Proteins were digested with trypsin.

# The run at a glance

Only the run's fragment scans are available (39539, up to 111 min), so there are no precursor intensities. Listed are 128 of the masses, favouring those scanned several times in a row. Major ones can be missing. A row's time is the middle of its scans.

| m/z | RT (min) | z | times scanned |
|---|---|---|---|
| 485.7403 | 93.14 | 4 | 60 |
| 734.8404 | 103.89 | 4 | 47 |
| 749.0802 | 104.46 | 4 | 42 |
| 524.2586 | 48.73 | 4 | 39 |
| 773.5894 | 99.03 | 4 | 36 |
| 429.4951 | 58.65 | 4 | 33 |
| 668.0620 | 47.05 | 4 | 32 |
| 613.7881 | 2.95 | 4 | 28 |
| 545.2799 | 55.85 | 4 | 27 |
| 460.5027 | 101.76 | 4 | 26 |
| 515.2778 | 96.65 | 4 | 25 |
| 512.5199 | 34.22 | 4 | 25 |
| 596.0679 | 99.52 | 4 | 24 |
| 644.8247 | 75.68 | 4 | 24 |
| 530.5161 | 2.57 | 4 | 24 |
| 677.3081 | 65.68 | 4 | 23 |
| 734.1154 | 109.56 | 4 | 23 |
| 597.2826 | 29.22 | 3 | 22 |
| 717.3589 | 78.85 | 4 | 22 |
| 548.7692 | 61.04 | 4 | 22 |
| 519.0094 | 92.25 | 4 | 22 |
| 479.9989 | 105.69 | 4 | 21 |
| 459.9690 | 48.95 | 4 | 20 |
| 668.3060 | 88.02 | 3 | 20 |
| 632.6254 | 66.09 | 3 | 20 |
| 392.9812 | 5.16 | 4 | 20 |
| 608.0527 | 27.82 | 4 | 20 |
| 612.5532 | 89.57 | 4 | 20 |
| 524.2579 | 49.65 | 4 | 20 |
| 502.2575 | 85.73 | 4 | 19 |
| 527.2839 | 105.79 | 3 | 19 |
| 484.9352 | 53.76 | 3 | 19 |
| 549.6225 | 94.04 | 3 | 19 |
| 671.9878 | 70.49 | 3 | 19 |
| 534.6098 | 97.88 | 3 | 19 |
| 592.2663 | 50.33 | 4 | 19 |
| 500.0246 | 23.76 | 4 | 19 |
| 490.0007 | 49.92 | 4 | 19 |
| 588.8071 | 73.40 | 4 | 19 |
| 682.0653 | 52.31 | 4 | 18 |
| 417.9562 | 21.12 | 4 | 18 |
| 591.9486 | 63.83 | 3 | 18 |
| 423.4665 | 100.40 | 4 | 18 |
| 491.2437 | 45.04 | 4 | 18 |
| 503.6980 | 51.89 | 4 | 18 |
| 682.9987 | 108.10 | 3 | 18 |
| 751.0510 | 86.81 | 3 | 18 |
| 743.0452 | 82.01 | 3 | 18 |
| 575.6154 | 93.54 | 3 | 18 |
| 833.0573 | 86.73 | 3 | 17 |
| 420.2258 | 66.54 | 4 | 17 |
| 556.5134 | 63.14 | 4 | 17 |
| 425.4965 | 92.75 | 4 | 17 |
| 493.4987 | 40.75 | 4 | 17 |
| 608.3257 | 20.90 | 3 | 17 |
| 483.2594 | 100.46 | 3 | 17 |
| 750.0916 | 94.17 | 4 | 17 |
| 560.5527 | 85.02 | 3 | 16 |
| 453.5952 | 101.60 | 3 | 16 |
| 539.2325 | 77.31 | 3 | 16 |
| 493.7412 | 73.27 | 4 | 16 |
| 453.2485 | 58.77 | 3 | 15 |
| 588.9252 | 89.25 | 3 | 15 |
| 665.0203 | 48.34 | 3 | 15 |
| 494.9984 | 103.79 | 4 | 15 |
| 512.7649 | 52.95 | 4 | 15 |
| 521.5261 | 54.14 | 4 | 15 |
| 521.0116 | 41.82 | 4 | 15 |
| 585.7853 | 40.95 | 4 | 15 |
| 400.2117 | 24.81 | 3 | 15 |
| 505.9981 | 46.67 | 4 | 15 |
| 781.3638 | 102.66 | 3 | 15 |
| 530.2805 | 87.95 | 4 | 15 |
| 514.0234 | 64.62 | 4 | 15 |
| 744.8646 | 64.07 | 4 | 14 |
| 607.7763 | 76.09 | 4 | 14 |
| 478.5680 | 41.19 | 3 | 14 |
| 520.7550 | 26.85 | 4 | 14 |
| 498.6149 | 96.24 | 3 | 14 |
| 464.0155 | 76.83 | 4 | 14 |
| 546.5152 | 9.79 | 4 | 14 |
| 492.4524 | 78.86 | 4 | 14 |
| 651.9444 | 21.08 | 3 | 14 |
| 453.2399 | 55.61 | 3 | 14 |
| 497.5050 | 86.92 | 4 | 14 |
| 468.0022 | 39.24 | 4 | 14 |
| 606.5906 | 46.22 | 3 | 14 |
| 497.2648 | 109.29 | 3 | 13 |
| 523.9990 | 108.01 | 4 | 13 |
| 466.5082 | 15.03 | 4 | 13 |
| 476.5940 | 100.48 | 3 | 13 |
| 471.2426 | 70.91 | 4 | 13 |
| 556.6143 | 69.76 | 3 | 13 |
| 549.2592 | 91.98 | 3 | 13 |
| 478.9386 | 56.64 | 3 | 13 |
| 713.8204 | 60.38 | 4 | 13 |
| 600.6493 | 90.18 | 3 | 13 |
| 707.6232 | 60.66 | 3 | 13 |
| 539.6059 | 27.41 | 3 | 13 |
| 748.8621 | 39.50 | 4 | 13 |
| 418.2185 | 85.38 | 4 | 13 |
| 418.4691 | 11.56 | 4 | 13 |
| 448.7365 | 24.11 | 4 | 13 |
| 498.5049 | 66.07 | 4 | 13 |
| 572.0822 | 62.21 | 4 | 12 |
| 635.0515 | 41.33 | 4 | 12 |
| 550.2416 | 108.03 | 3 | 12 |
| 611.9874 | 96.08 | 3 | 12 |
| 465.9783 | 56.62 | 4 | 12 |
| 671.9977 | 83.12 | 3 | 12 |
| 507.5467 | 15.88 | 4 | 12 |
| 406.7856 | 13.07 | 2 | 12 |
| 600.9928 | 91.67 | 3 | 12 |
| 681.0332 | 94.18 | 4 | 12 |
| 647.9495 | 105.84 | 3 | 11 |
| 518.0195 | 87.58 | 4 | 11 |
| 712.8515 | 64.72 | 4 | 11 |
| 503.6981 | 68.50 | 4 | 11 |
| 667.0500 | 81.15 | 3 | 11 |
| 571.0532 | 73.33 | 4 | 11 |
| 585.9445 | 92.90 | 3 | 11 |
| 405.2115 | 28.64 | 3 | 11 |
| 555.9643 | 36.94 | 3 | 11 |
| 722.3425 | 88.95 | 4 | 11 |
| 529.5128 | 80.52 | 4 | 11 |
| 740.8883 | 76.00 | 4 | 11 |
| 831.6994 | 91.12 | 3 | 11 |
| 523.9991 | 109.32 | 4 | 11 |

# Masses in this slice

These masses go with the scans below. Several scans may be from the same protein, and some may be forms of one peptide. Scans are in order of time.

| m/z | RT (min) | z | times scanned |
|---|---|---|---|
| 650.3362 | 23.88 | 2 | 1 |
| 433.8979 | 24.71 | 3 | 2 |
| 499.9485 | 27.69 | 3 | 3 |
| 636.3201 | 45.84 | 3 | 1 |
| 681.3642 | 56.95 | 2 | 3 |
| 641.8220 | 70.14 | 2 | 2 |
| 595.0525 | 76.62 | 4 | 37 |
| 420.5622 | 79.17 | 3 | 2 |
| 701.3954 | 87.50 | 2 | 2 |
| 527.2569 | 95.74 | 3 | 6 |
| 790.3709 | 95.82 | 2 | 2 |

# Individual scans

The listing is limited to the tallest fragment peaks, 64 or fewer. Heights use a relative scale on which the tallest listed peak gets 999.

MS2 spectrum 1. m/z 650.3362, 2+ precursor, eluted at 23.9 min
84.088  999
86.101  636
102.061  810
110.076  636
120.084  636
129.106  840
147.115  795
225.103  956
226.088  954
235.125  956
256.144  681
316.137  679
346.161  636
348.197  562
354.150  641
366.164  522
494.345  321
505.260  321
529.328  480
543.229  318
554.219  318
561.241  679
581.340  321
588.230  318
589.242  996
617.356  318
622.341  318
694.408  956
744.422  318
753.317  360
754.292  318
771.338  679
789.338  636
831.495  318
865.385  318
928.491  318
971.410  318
Fragment assignments: 147.12 (y1), 581.34 (y5), 694.41 (y6), 831.50 (y7), 928.49 (y8), 129.11 (y1-H2O), 225.10 (b2-H2O), 226.09 (b2-NH3), 354.15 (b3-H2O), 588.23 (b5-H2O), 589.24 (b5-NH3), 789.34 (b7-NH3), 348.20 (int(LSF)), 120.08 (immonium F)
Assignment: QNEPHLSLSFK 99%

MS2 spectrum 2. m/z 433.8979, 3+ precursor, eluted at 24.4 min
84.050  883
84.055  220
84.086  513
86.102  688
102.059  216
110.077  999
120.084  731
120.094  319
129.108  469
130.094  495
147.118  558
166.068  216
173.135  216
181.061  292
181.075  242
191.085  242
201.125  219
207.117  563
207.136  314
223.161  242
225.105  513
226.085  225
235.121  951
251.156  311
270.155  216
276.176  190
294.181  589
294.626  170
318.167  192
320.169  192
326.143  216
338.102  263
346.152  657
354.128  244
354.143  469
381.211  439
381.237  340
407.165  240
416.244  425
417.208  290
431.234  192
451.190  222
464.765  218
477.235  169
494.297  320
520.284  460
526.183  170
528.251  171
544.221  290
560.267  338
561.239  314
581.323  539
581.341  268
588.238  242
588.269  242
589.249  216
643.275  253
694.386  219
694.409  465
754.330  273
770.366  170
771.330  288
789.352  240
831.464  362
Fragment assignments: 147.12 (y1), 294.18 (y2), 381.21 (y3), 494.30 (y4), 581.32 (y5), 694.41 (y6), 831.46 (y7), 416.24 (y7 2+), 464.77 (y8 2+), 520.28 (y9-H2O 2+), 225.11 (b2-H2O), 226.09 (b2-NH3), 354.14 (b3-H2O), 451.19 (b4-H2O), 588.24 (b5-H2O), 589.25 (b5-NH3), 294.63 (b5-H2O 2+), 789.35 (b7-NH3)
Assignment: QNEPHLSLSFK 99%

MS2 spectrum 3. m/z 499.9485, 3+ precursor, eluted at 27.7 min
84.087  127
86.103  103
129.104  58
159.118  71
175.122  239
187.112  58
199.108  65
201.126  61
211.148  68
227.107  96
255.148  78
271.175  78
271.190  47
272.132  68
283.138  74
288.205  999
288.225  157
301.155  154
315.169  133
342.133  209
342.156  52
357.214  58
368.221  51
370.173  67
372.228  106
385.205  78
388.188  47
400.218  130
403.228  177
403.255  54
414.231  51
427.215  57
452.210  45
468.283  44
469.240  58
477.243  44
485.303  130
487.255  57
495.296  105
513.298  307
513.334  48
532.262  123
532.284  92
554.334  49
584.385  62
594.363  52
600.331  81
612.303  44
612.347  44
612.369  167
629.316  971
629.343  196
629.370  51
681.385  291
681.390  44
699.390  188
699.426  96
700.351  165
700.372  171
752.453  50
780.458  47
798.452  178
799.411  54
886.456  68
Fragment assignments: 175.12 (y1), 288.21 (y2), 403.23 (y3), 532.26 (y4), 629.32 (y5), 315.17 (y5 2+), 414.23 (y7 2+), 301.16 (b3), 271.18 (y2-NH3), 385.21 (y3-H2O), 612.30 (y5-NH3), 283.14 (b3-H2O), 752.45 (b8-H2O), 342.13 (int(PED))
Assignment: KGDALVSVVPEDLR 99%

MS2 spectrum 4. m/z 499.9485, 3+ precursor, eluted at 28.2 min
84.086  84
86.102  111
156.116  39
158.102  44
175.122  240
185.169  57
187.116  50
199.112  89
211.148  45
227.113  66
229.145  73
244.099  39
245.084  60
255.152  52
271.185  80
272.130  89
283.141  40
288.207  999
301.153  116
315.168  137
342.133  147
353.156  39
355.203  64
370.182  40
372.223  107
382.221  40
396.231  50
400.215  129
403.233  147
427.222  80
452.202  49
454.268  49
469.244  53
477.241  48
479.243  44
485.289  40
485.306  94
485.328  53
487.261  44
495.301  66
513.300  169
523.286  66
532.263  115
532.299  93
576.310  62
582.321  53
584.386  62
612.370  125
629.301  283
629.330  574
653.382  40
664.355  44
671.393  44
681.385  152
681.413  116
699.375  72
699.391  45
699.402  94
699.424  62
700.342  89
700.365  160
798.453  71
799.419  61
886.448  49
The same precursor as scan 3. Shared peaks include scan 3's b3, y1, y2, y3, y4, y5 and y5 2+.
Fragment assignments: 175.12 (y1), 288.21 (y2), 403.23 (y3), 532.26 (y4), 629.33 (y5), 315.17 (y5 2+), 301.15 (b3), 485.29 (b5), 671.39 (b7), 271.19 (y2-NH3), 283.14 (b3-H2O), 653.38 (b7-H2O), 244.10 (int(GDA)), 342.13 (int(PED))
Assignment: KGDALVSVVPEDLR 99%

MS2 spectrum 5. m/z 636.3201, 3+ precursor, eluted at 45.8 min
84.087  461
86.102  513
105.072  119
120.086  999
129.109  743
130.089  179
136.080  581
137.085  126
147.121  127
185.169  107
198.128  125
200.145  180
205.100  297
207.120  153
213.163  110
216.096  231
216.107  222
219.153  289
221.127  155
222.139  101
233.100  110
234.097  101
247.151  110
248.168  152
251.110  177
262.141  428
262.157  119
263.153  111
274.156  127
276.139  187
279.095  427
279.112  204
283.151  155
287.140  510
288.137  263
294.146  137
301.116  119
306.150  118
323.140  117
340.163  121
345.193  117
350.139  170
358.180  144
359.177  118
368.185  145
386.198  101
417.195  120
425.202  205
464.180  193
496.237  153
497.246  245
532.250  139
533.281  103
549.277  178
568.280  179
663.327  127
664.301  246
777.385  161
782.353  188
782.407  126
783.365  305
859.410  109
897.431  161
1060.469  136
Fragment assignments: 274.16 (y5 2+), 368.19 (y7 2+), 783.37 (y15 2+), 897.43 (y17 2+), 130.09 (y1-NH3)
Assignment: ILDAMGDLMVLGMPVM(ox)GK 20%; ILDAMGDLMVLGM(ox)PVMGK 15%; ILDAMGDLM(ox)VLGMPVMGK 15%; SFDNATARKMVLDYFK via the M+1 peak 10%

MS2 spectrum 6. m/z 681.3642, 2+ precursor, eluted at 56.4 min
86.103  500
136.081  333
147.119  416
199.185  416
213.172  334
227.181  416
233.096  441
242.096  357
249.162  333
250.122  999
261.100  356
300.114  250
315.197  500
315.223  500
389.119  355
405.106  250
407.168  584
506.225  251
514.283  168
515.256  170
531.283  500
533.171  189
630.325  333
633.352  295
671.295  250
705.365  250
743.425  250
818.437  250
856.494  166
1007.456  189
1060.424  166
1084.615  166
Fragment assignments: 630.33 (y6), 743.43 (y7), 856.49 (y8), 1084.62 (y10), 407.17 (b3), 506.23 (b4), 250.12 (a2)
Assignment: NYEVLIATDPVK 90%

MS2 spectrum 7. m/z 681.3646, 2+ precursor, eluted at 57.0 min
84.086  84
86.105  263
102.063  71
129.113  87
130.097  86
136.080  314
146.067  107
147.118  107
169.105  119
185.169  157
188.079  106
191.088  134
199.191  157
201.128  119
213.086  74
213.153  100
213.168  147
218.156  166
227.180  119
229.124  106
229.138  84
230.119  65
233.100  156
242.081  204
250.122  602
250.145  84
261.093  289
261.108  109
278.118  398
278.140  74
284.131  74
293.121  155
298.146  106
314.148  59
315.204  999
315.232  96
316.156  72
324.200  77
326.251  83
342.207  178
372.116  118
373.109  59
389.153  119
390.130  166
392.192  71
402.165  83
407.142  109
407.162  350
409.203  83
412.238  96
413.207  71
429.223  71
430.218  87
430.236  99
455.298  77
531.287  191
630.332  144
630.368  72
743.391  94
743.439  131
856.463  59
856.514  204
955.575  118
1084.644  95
Same precursor as scan 6. Shared peaks include scan 6's b3, y6 and y7.
Fragment assignments: 147.12 (y1), 630.33 (y6), 743.44 (y7), 856.51 (y8), 955.58 (y9), 1084.64 (y10), 278.12 (b2), 407.16 (b3), 261.09 (b2-NH3), 389.15 (b3-H2O), 390.13 (b3-NH3), 250.12 (a2), 324.20 (int(EVL-H2O)), 326.25 (int(VLI)), 342.21 (int(EVL)), 392.19 (int(YEV)), 413.21 (int(TDPV)), 455.30 (int(EVLI)), 136.08 (immonium Y)
Assignment: NYEVLIATDPVK 99%

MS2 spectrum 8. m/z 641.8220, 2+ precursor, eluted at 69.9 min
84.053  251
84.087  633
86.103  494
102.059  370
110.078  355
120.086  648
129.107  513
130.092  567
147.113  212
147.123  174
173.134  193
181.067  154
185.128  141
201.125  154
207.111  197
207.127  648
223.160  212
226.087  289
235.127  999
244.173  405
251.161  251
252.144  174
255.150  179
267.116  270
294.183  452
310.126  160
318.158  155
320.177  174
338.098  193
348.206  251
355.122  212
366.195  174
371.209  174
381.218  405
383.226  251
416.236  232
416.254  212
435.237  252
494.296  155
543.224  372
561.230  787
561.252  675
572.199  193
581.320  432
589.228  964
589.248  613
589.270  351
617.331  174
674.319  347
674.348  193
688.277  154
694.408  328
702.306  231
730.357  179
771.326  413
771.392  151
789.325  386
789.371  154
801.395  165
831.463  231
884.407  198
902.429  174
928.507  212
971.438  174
Against scan 1, the neutral mass is about 17.03 Da lighter. The peaks in common include scan 1's y1, y6 and y8.
Fragment assignments: 147.11 (y1), 294.18 (y2), 381.22 (y3), 494.30 (y4), 581.32 (y5), 694.41 (y6), 831.46 (y7), 416.24 (y7 2+), 928.51 (y8), 226.09 (b2), 355.12 (b3), 589.23 (b5), 702.31 (b6), 789.37 (b7), 902.43 (b8), 338.10 (b3-NH3), 572.20 (b5-NH3), 771.33 (b7-H2O), 884.41 (b8-H2O), 971.44 (b9-H2O), 561.23 (a5), 674.32 (a6), 348.21 (int(PHL)), 435.24 (int(PHLS))
Assignment: (pyro)-QNEPHLSLSFK 99%

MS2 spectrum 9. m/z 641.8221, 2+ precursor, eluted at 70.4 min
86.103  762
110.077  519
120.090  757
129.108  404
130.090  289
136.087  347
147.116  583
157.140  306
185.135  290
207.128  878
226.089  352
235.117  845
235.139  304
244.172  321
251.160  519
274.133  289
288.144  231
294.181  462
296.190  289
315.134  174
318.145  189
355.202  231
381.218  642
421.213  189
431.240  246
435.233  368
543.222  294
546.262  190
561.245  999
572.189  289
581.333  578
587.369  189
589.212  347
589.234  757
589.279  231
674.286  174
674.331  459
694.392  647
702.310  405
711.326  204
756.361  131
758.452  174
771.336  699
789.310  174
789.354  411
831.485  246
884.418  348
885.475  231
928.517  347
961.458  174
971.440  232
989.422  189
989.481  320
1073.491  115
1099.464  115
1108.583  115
Same precursor as scan 8. Shared peaks include scan 8's b6, b7, y1, y2, y3, y5, y6 and y8.
Fragment assignments: 147.12 (y1), 294.18 (y2), 381.22 (y3), 581.33 (y5), 694.39 (y6), 831.49 (y7), 928.52 (y8), 226.09 (b2), 589.23 (b5), 702.31 (b6), 789.35 (b7), 989.48 (b9), 130.09 (y1-NH3), 572.19 (b5-NH3), 771.34 (b7-H2O), 884.42 (b8-H2O), 971.44 (b9-H2O), 561.25 (a5), 674.33 (a6), 435.23 (int(PHLS))
Assignment: (pyro)-QNEPHLSLSFK 99%

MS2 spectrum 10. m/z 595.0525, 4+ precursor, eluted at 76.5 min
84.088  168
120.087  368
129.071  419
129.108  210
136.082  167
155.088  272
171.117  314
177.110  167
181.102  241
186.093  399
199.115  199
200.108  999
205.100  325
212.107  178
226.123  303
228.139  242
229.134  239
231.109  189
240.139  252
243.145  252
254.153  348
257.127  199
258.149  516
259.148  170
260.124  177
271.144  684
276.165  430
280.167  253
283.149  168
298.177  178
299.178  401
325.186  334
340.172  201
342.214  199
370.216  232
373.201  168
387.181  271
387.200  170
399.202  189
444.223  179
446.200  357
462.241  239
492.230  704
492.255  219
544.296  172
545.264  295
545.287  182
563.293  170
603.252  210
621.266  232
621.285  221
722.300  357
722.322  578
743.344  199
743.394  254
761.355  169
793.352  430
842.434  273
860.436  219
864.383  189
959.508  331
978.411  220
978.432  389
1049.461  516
Fragment assignments: 276.17 (y2), 492.23 (y4), 621.27 (y5), 793.35 (y7), 864.38 (y8), 978.43 (y10), 1049.46 (y11), 205.10 (b2), 462.24 (b5), 563.29 (b6), 761.36 (b8), 860.44 (b9), 959.51 (b10), 258.15 (y2-H2O), 387.18 (y3-H2O), 603.25 (y5-H2O), 373.20 (b4-H2O), 444.22 (b5-H2O), 545.26 (b6-H2O), 743.39 (b8-H2O), 842.43 (b9-H2O), 257.13 (int(AGGA)), 260.12 (int(SAT)), 280.17 (int(PTV-H2O)), 298.18 (int(PTV)), 259.15 (y2-H2O M+1)
Assignment: FGVSATPTVVAGAAVAGGATAESEEK 99%

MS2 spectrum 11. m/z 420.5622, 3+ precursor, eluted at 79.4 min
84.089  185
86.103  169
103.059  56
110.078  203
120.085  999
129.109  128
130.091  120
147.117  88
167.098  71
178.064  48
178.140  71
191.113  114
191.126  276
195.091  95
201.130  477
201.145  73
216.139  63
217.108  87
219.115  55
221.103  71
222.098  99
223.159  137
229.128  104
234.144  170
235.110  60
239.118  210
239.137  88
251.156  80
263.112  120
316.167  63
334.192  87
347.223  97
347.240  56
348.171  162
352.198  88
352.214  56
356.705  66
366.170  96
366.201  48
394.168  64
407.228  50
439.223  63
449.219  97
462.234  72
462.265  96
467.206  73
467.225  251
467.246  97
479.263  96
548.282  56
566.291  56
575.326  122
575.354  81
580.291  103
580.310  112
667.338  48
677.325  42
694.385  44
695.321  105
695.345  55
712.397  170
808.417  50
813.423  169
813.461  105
Fragment assignments: 147.12 (y1), 234.14 (y2), 347.22 (y3), 462.27 (y4), 575.35 (y5), 712.40 (y6), 356.71 (y6 2+), 813.46 (y7), 407.23 (y7 2+), 219.12 (b2), 548.28 (b5), 130.09 (y1-NH3), 216.14 (y2-H2O), 694.39 (y6-H2O), 695.35 (y6-NH3), 667.34 (b6-H2O), 191.11 (a2), 120.09 (immonium F)
Assignment: AFDITHIDLSK 99%

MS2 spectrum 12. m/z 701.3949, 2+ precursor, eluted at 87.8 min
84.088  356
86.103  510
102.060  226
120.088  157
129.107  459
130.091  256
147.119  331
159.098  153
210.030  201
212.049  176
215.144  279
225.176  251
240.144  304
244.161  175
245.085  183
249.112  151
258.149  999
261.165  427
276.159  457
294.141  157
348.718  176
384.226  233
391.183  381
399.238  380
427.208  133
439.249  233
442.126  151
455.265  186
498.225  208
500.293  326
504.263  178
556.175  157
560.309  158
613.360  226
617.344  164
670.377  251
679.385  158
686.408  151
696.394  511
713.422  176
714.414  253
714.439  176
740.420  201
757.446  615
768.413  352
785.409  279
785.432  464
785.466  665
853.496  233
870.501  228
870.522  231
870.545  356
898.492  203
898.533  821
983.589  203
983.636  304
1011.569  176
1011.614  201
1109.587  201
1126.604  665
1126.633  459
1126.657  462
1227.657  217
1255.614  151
Fragment assignments: 147.12 (y1), 276.16 (y2), 391.18 (y3), 504.26 (y4), 617.34 (y5), 399.24 (b3), 500.29 (b4), 613.36 (b5), 714.41 (b6), 785.47 (b7), 898.53 (b8), 1011.61 (b9), 1126.66 (b10), 130.09 (y1-NH3), 258.15 (y2-H2O), 670.38 (y6-H2O), 1227.66 (y11-H2O), 696.39 (b6-H2O), 348.72 (b6-H2O 2+), 768.41 (b7-NH3), 384.23 (b7-H2O 2+), 1109.59 (b10-NH3), 870.55 (a8), 983.64 (a9), 215.14 (int(TI))
Assignment: RIETITALLDEK 99%

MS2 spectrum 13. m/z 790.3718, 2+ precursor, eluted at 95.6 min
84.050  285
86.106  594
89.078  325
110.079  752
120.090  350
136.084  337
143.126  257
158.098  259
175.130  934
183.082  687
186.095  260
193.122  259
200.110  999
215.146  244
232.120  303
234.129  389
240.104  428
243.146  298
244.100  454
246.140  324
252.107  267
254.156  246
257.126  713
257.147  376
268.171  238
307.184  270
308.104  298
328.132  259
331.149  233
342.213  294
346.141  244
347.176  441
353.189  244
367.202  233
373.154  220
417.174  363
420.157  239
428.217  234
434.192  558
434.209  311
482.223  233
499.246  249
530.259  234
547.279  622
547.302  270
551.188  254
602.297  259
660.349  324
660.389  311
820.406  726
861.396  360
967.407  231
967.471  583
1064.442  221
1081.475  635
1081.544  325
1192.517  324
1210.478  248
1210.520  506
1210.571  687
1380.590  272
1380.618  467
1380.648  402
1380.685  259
Fragment assignments: 347.18 (y3), 434.19 (y4), 547.28 (y5), 660.35 (y6), 820.41 (y7), 967.47 (y8), 1081.48 (y9), 1210.57 (y10), 1380.65 (y12), 200.11 (b2), 257.13 (b3), 499.25 (b5), 158.10 (y1-NH3), 417.17 (y4-NH3), 530.26 (y5-NH3), 1064.44 (y9-NH3), 1192.52 (y10-H2O), 183.08 (b2-NH3), 240.10 (b3-NH3), 353.19 (b4-NH3), 482.22 (b5-NH3), 308.10 (int(FC(cam))), 428.22 (int(QGIE)), 551.19 (int(ENFC(cam)))
Assignment: AQGIENFC(cam)ILSGDR 99%

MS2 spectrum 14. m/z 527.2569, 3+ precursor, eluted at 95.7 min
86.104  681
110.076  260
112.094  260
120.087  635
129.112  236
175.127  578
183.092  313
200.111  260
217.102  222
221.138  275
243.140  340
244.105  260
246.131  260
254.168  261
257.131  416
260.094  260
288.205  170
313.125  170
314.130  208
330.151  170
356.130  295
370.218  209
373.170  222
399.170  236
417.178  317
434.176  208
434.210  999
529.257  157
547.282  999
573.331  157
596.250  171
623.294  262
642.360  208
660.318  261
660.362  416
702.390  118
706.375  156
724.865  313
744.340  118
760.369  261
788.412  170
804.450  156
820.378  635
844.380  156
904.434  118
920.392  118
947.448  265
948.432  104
Same neutral mass as scan 13, in a different charge state and at about the same time. Recurring here: scan 13's b3, y5 and y6.
Fragment assignments: 434.21 (y4), 547.28 (y5), 660.36 (y6), 820.38 (y7), 257.13 (b3), 370.22 (b4), 760.37 (b7), 920.39 (b8), 330.15 (y3-NH3), 417.18 (y4-NH3), 529.26 (y5-H2O), 642.36 (y6-H2O), 596.25 (b6-NH3), 373.17 (int(LSGD)), 129.11 (immonium R)
Assignment: AQGIENFC(cam)ILSGDR 90%

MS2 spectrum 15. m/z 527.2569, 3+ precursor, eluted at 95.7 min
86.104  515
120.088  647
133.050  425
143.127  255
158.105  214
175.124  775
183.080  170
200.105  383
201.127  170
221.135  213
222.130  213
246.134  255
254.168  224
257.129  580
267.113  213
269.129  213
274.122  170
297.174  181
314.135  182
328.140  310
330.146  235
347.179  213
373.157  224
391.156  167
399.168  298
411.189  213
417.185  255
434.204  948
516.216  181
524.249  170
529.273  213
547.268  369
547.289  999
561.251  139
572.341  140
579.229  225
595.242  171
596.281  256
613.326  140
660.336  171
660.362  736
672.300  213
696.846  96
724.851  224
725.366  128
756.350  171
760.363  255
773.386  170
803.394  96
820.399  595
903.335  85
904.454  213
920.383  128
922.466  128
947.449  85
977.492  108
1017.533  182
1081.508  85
The same precursor as scan 14 and at about the same time. The peaks in common include that scan's b3, b7, b8, y4, y5 and y6.
Fragment assignments: 175.12 (y1), 347.18 (y3), 434.20 (y4), 547.29 (y5), 660.36 (y6), 820.40 (y7), 1081.51 (y9), 200.11 (b2), 257.13 (b3), 760.36 (b7), 920.38 (b8), 330.15 (y3-NH3), 417.19 (y4-NH3), 529.27 (y5-H2O), 803.39 (y7-NH3), 183.08 (b2-NH3), 596.28 (b6-NH3), 903.34 (b8-NH3), 201.13 (int(LS)), 246.13 (int(C(cam)I-CO)), 274.12 (int(C(cam)I))
Assignment: AQGIENFC(cam)ILSGDR 99%

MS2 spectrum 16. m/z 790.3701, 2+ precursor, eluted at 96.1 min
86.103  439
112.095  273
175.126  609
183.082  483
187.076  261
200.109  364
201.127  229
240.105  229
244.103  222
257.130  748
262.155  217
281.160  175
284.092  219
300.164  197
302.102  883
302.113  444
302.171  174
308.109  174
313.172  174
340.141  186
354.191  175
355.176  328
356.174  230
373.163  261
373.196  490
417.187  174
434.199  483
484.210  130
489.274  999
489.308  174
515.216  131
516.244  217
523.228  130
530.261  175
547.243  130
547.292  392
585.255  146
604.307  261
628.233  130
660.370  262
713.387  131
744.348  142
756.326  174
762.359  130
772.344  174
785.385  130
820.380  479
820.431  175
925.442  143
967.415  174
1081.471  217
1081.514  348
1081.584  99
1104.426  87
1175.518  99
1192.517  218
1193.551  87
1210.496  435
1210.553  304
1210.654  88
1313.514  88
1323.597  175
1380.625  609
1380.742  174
The same precursor as scan 13. Shared peaks include that scan's b2, b3, y4, y5, y10 and y12.
Fragment assignments: 434.20 (y4), 547.29 (y5), 660.37 (y6), 820.38 (y7), 1081.51 (y9), 1210.55 (y10), 1323.60 (y11), 1380.63 (y12), 200.11 (b2), 257.13 (b3), 417.19 (y4-NH3), 530.26 (y5-NH3), 1192.52 (y10-H2O), 1193.55 (y10-NH3), 183.08 (b2-NH3), 240.11 (b3-NH3)
Assignment: AQGIENFC(cam)ILSGDR 99%

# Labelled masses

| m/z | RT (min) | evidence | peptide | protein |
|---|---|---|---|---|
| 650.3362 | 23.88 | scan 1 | QNEPHLSLSFK | cadA |
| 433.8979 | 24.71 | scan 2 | QNEPHLSLSFK | cadA |
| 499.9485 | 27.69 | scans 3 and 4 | KGDALVSVVPEDLR | a variant or close relative of cadA |
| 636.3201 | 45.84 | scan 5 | ILDAMGDLMVLGMPVM(ox)GK (only a guess) | lpxC, if the peptide is right |
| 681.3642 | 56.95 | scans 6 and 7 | NYEVLIATDPVK | lpxC |
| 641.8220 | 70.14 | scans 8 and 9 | (pyro)-QNEPHLSLSFK | cadA |
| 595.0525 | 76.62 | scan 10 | FGVSATPTVVAGAAVAGGATAESEEK | a variant or close relative of rplL |
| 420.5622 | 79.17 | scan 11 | AFDITHIDLSK | rsfS |
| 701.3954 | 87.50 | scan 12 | RIETITALLDEK | rsfS |
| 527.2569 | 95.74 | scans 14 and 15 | AQGIENFC(cam)ILSGDR | a variant or close relative of cadA |
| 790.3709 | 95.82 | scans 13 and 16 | AQGIENFC(cam)ILSGDR | a variant or close relative of cadA |

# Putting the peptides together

- Scans 1, 2, 3, 4, 8, 9, 13, 14, 15 and 16: 3 peptides of Cadmium, zinc and cobalt-transporting ATPase (cadA, Q59465) or of its close relatives.
- Scans 11 and 12: 2 peptides of Ribosomal silencing factor RsfS (rsfS, O25960). These scans cover residues 4-15 and 17-27 of its 113 residues.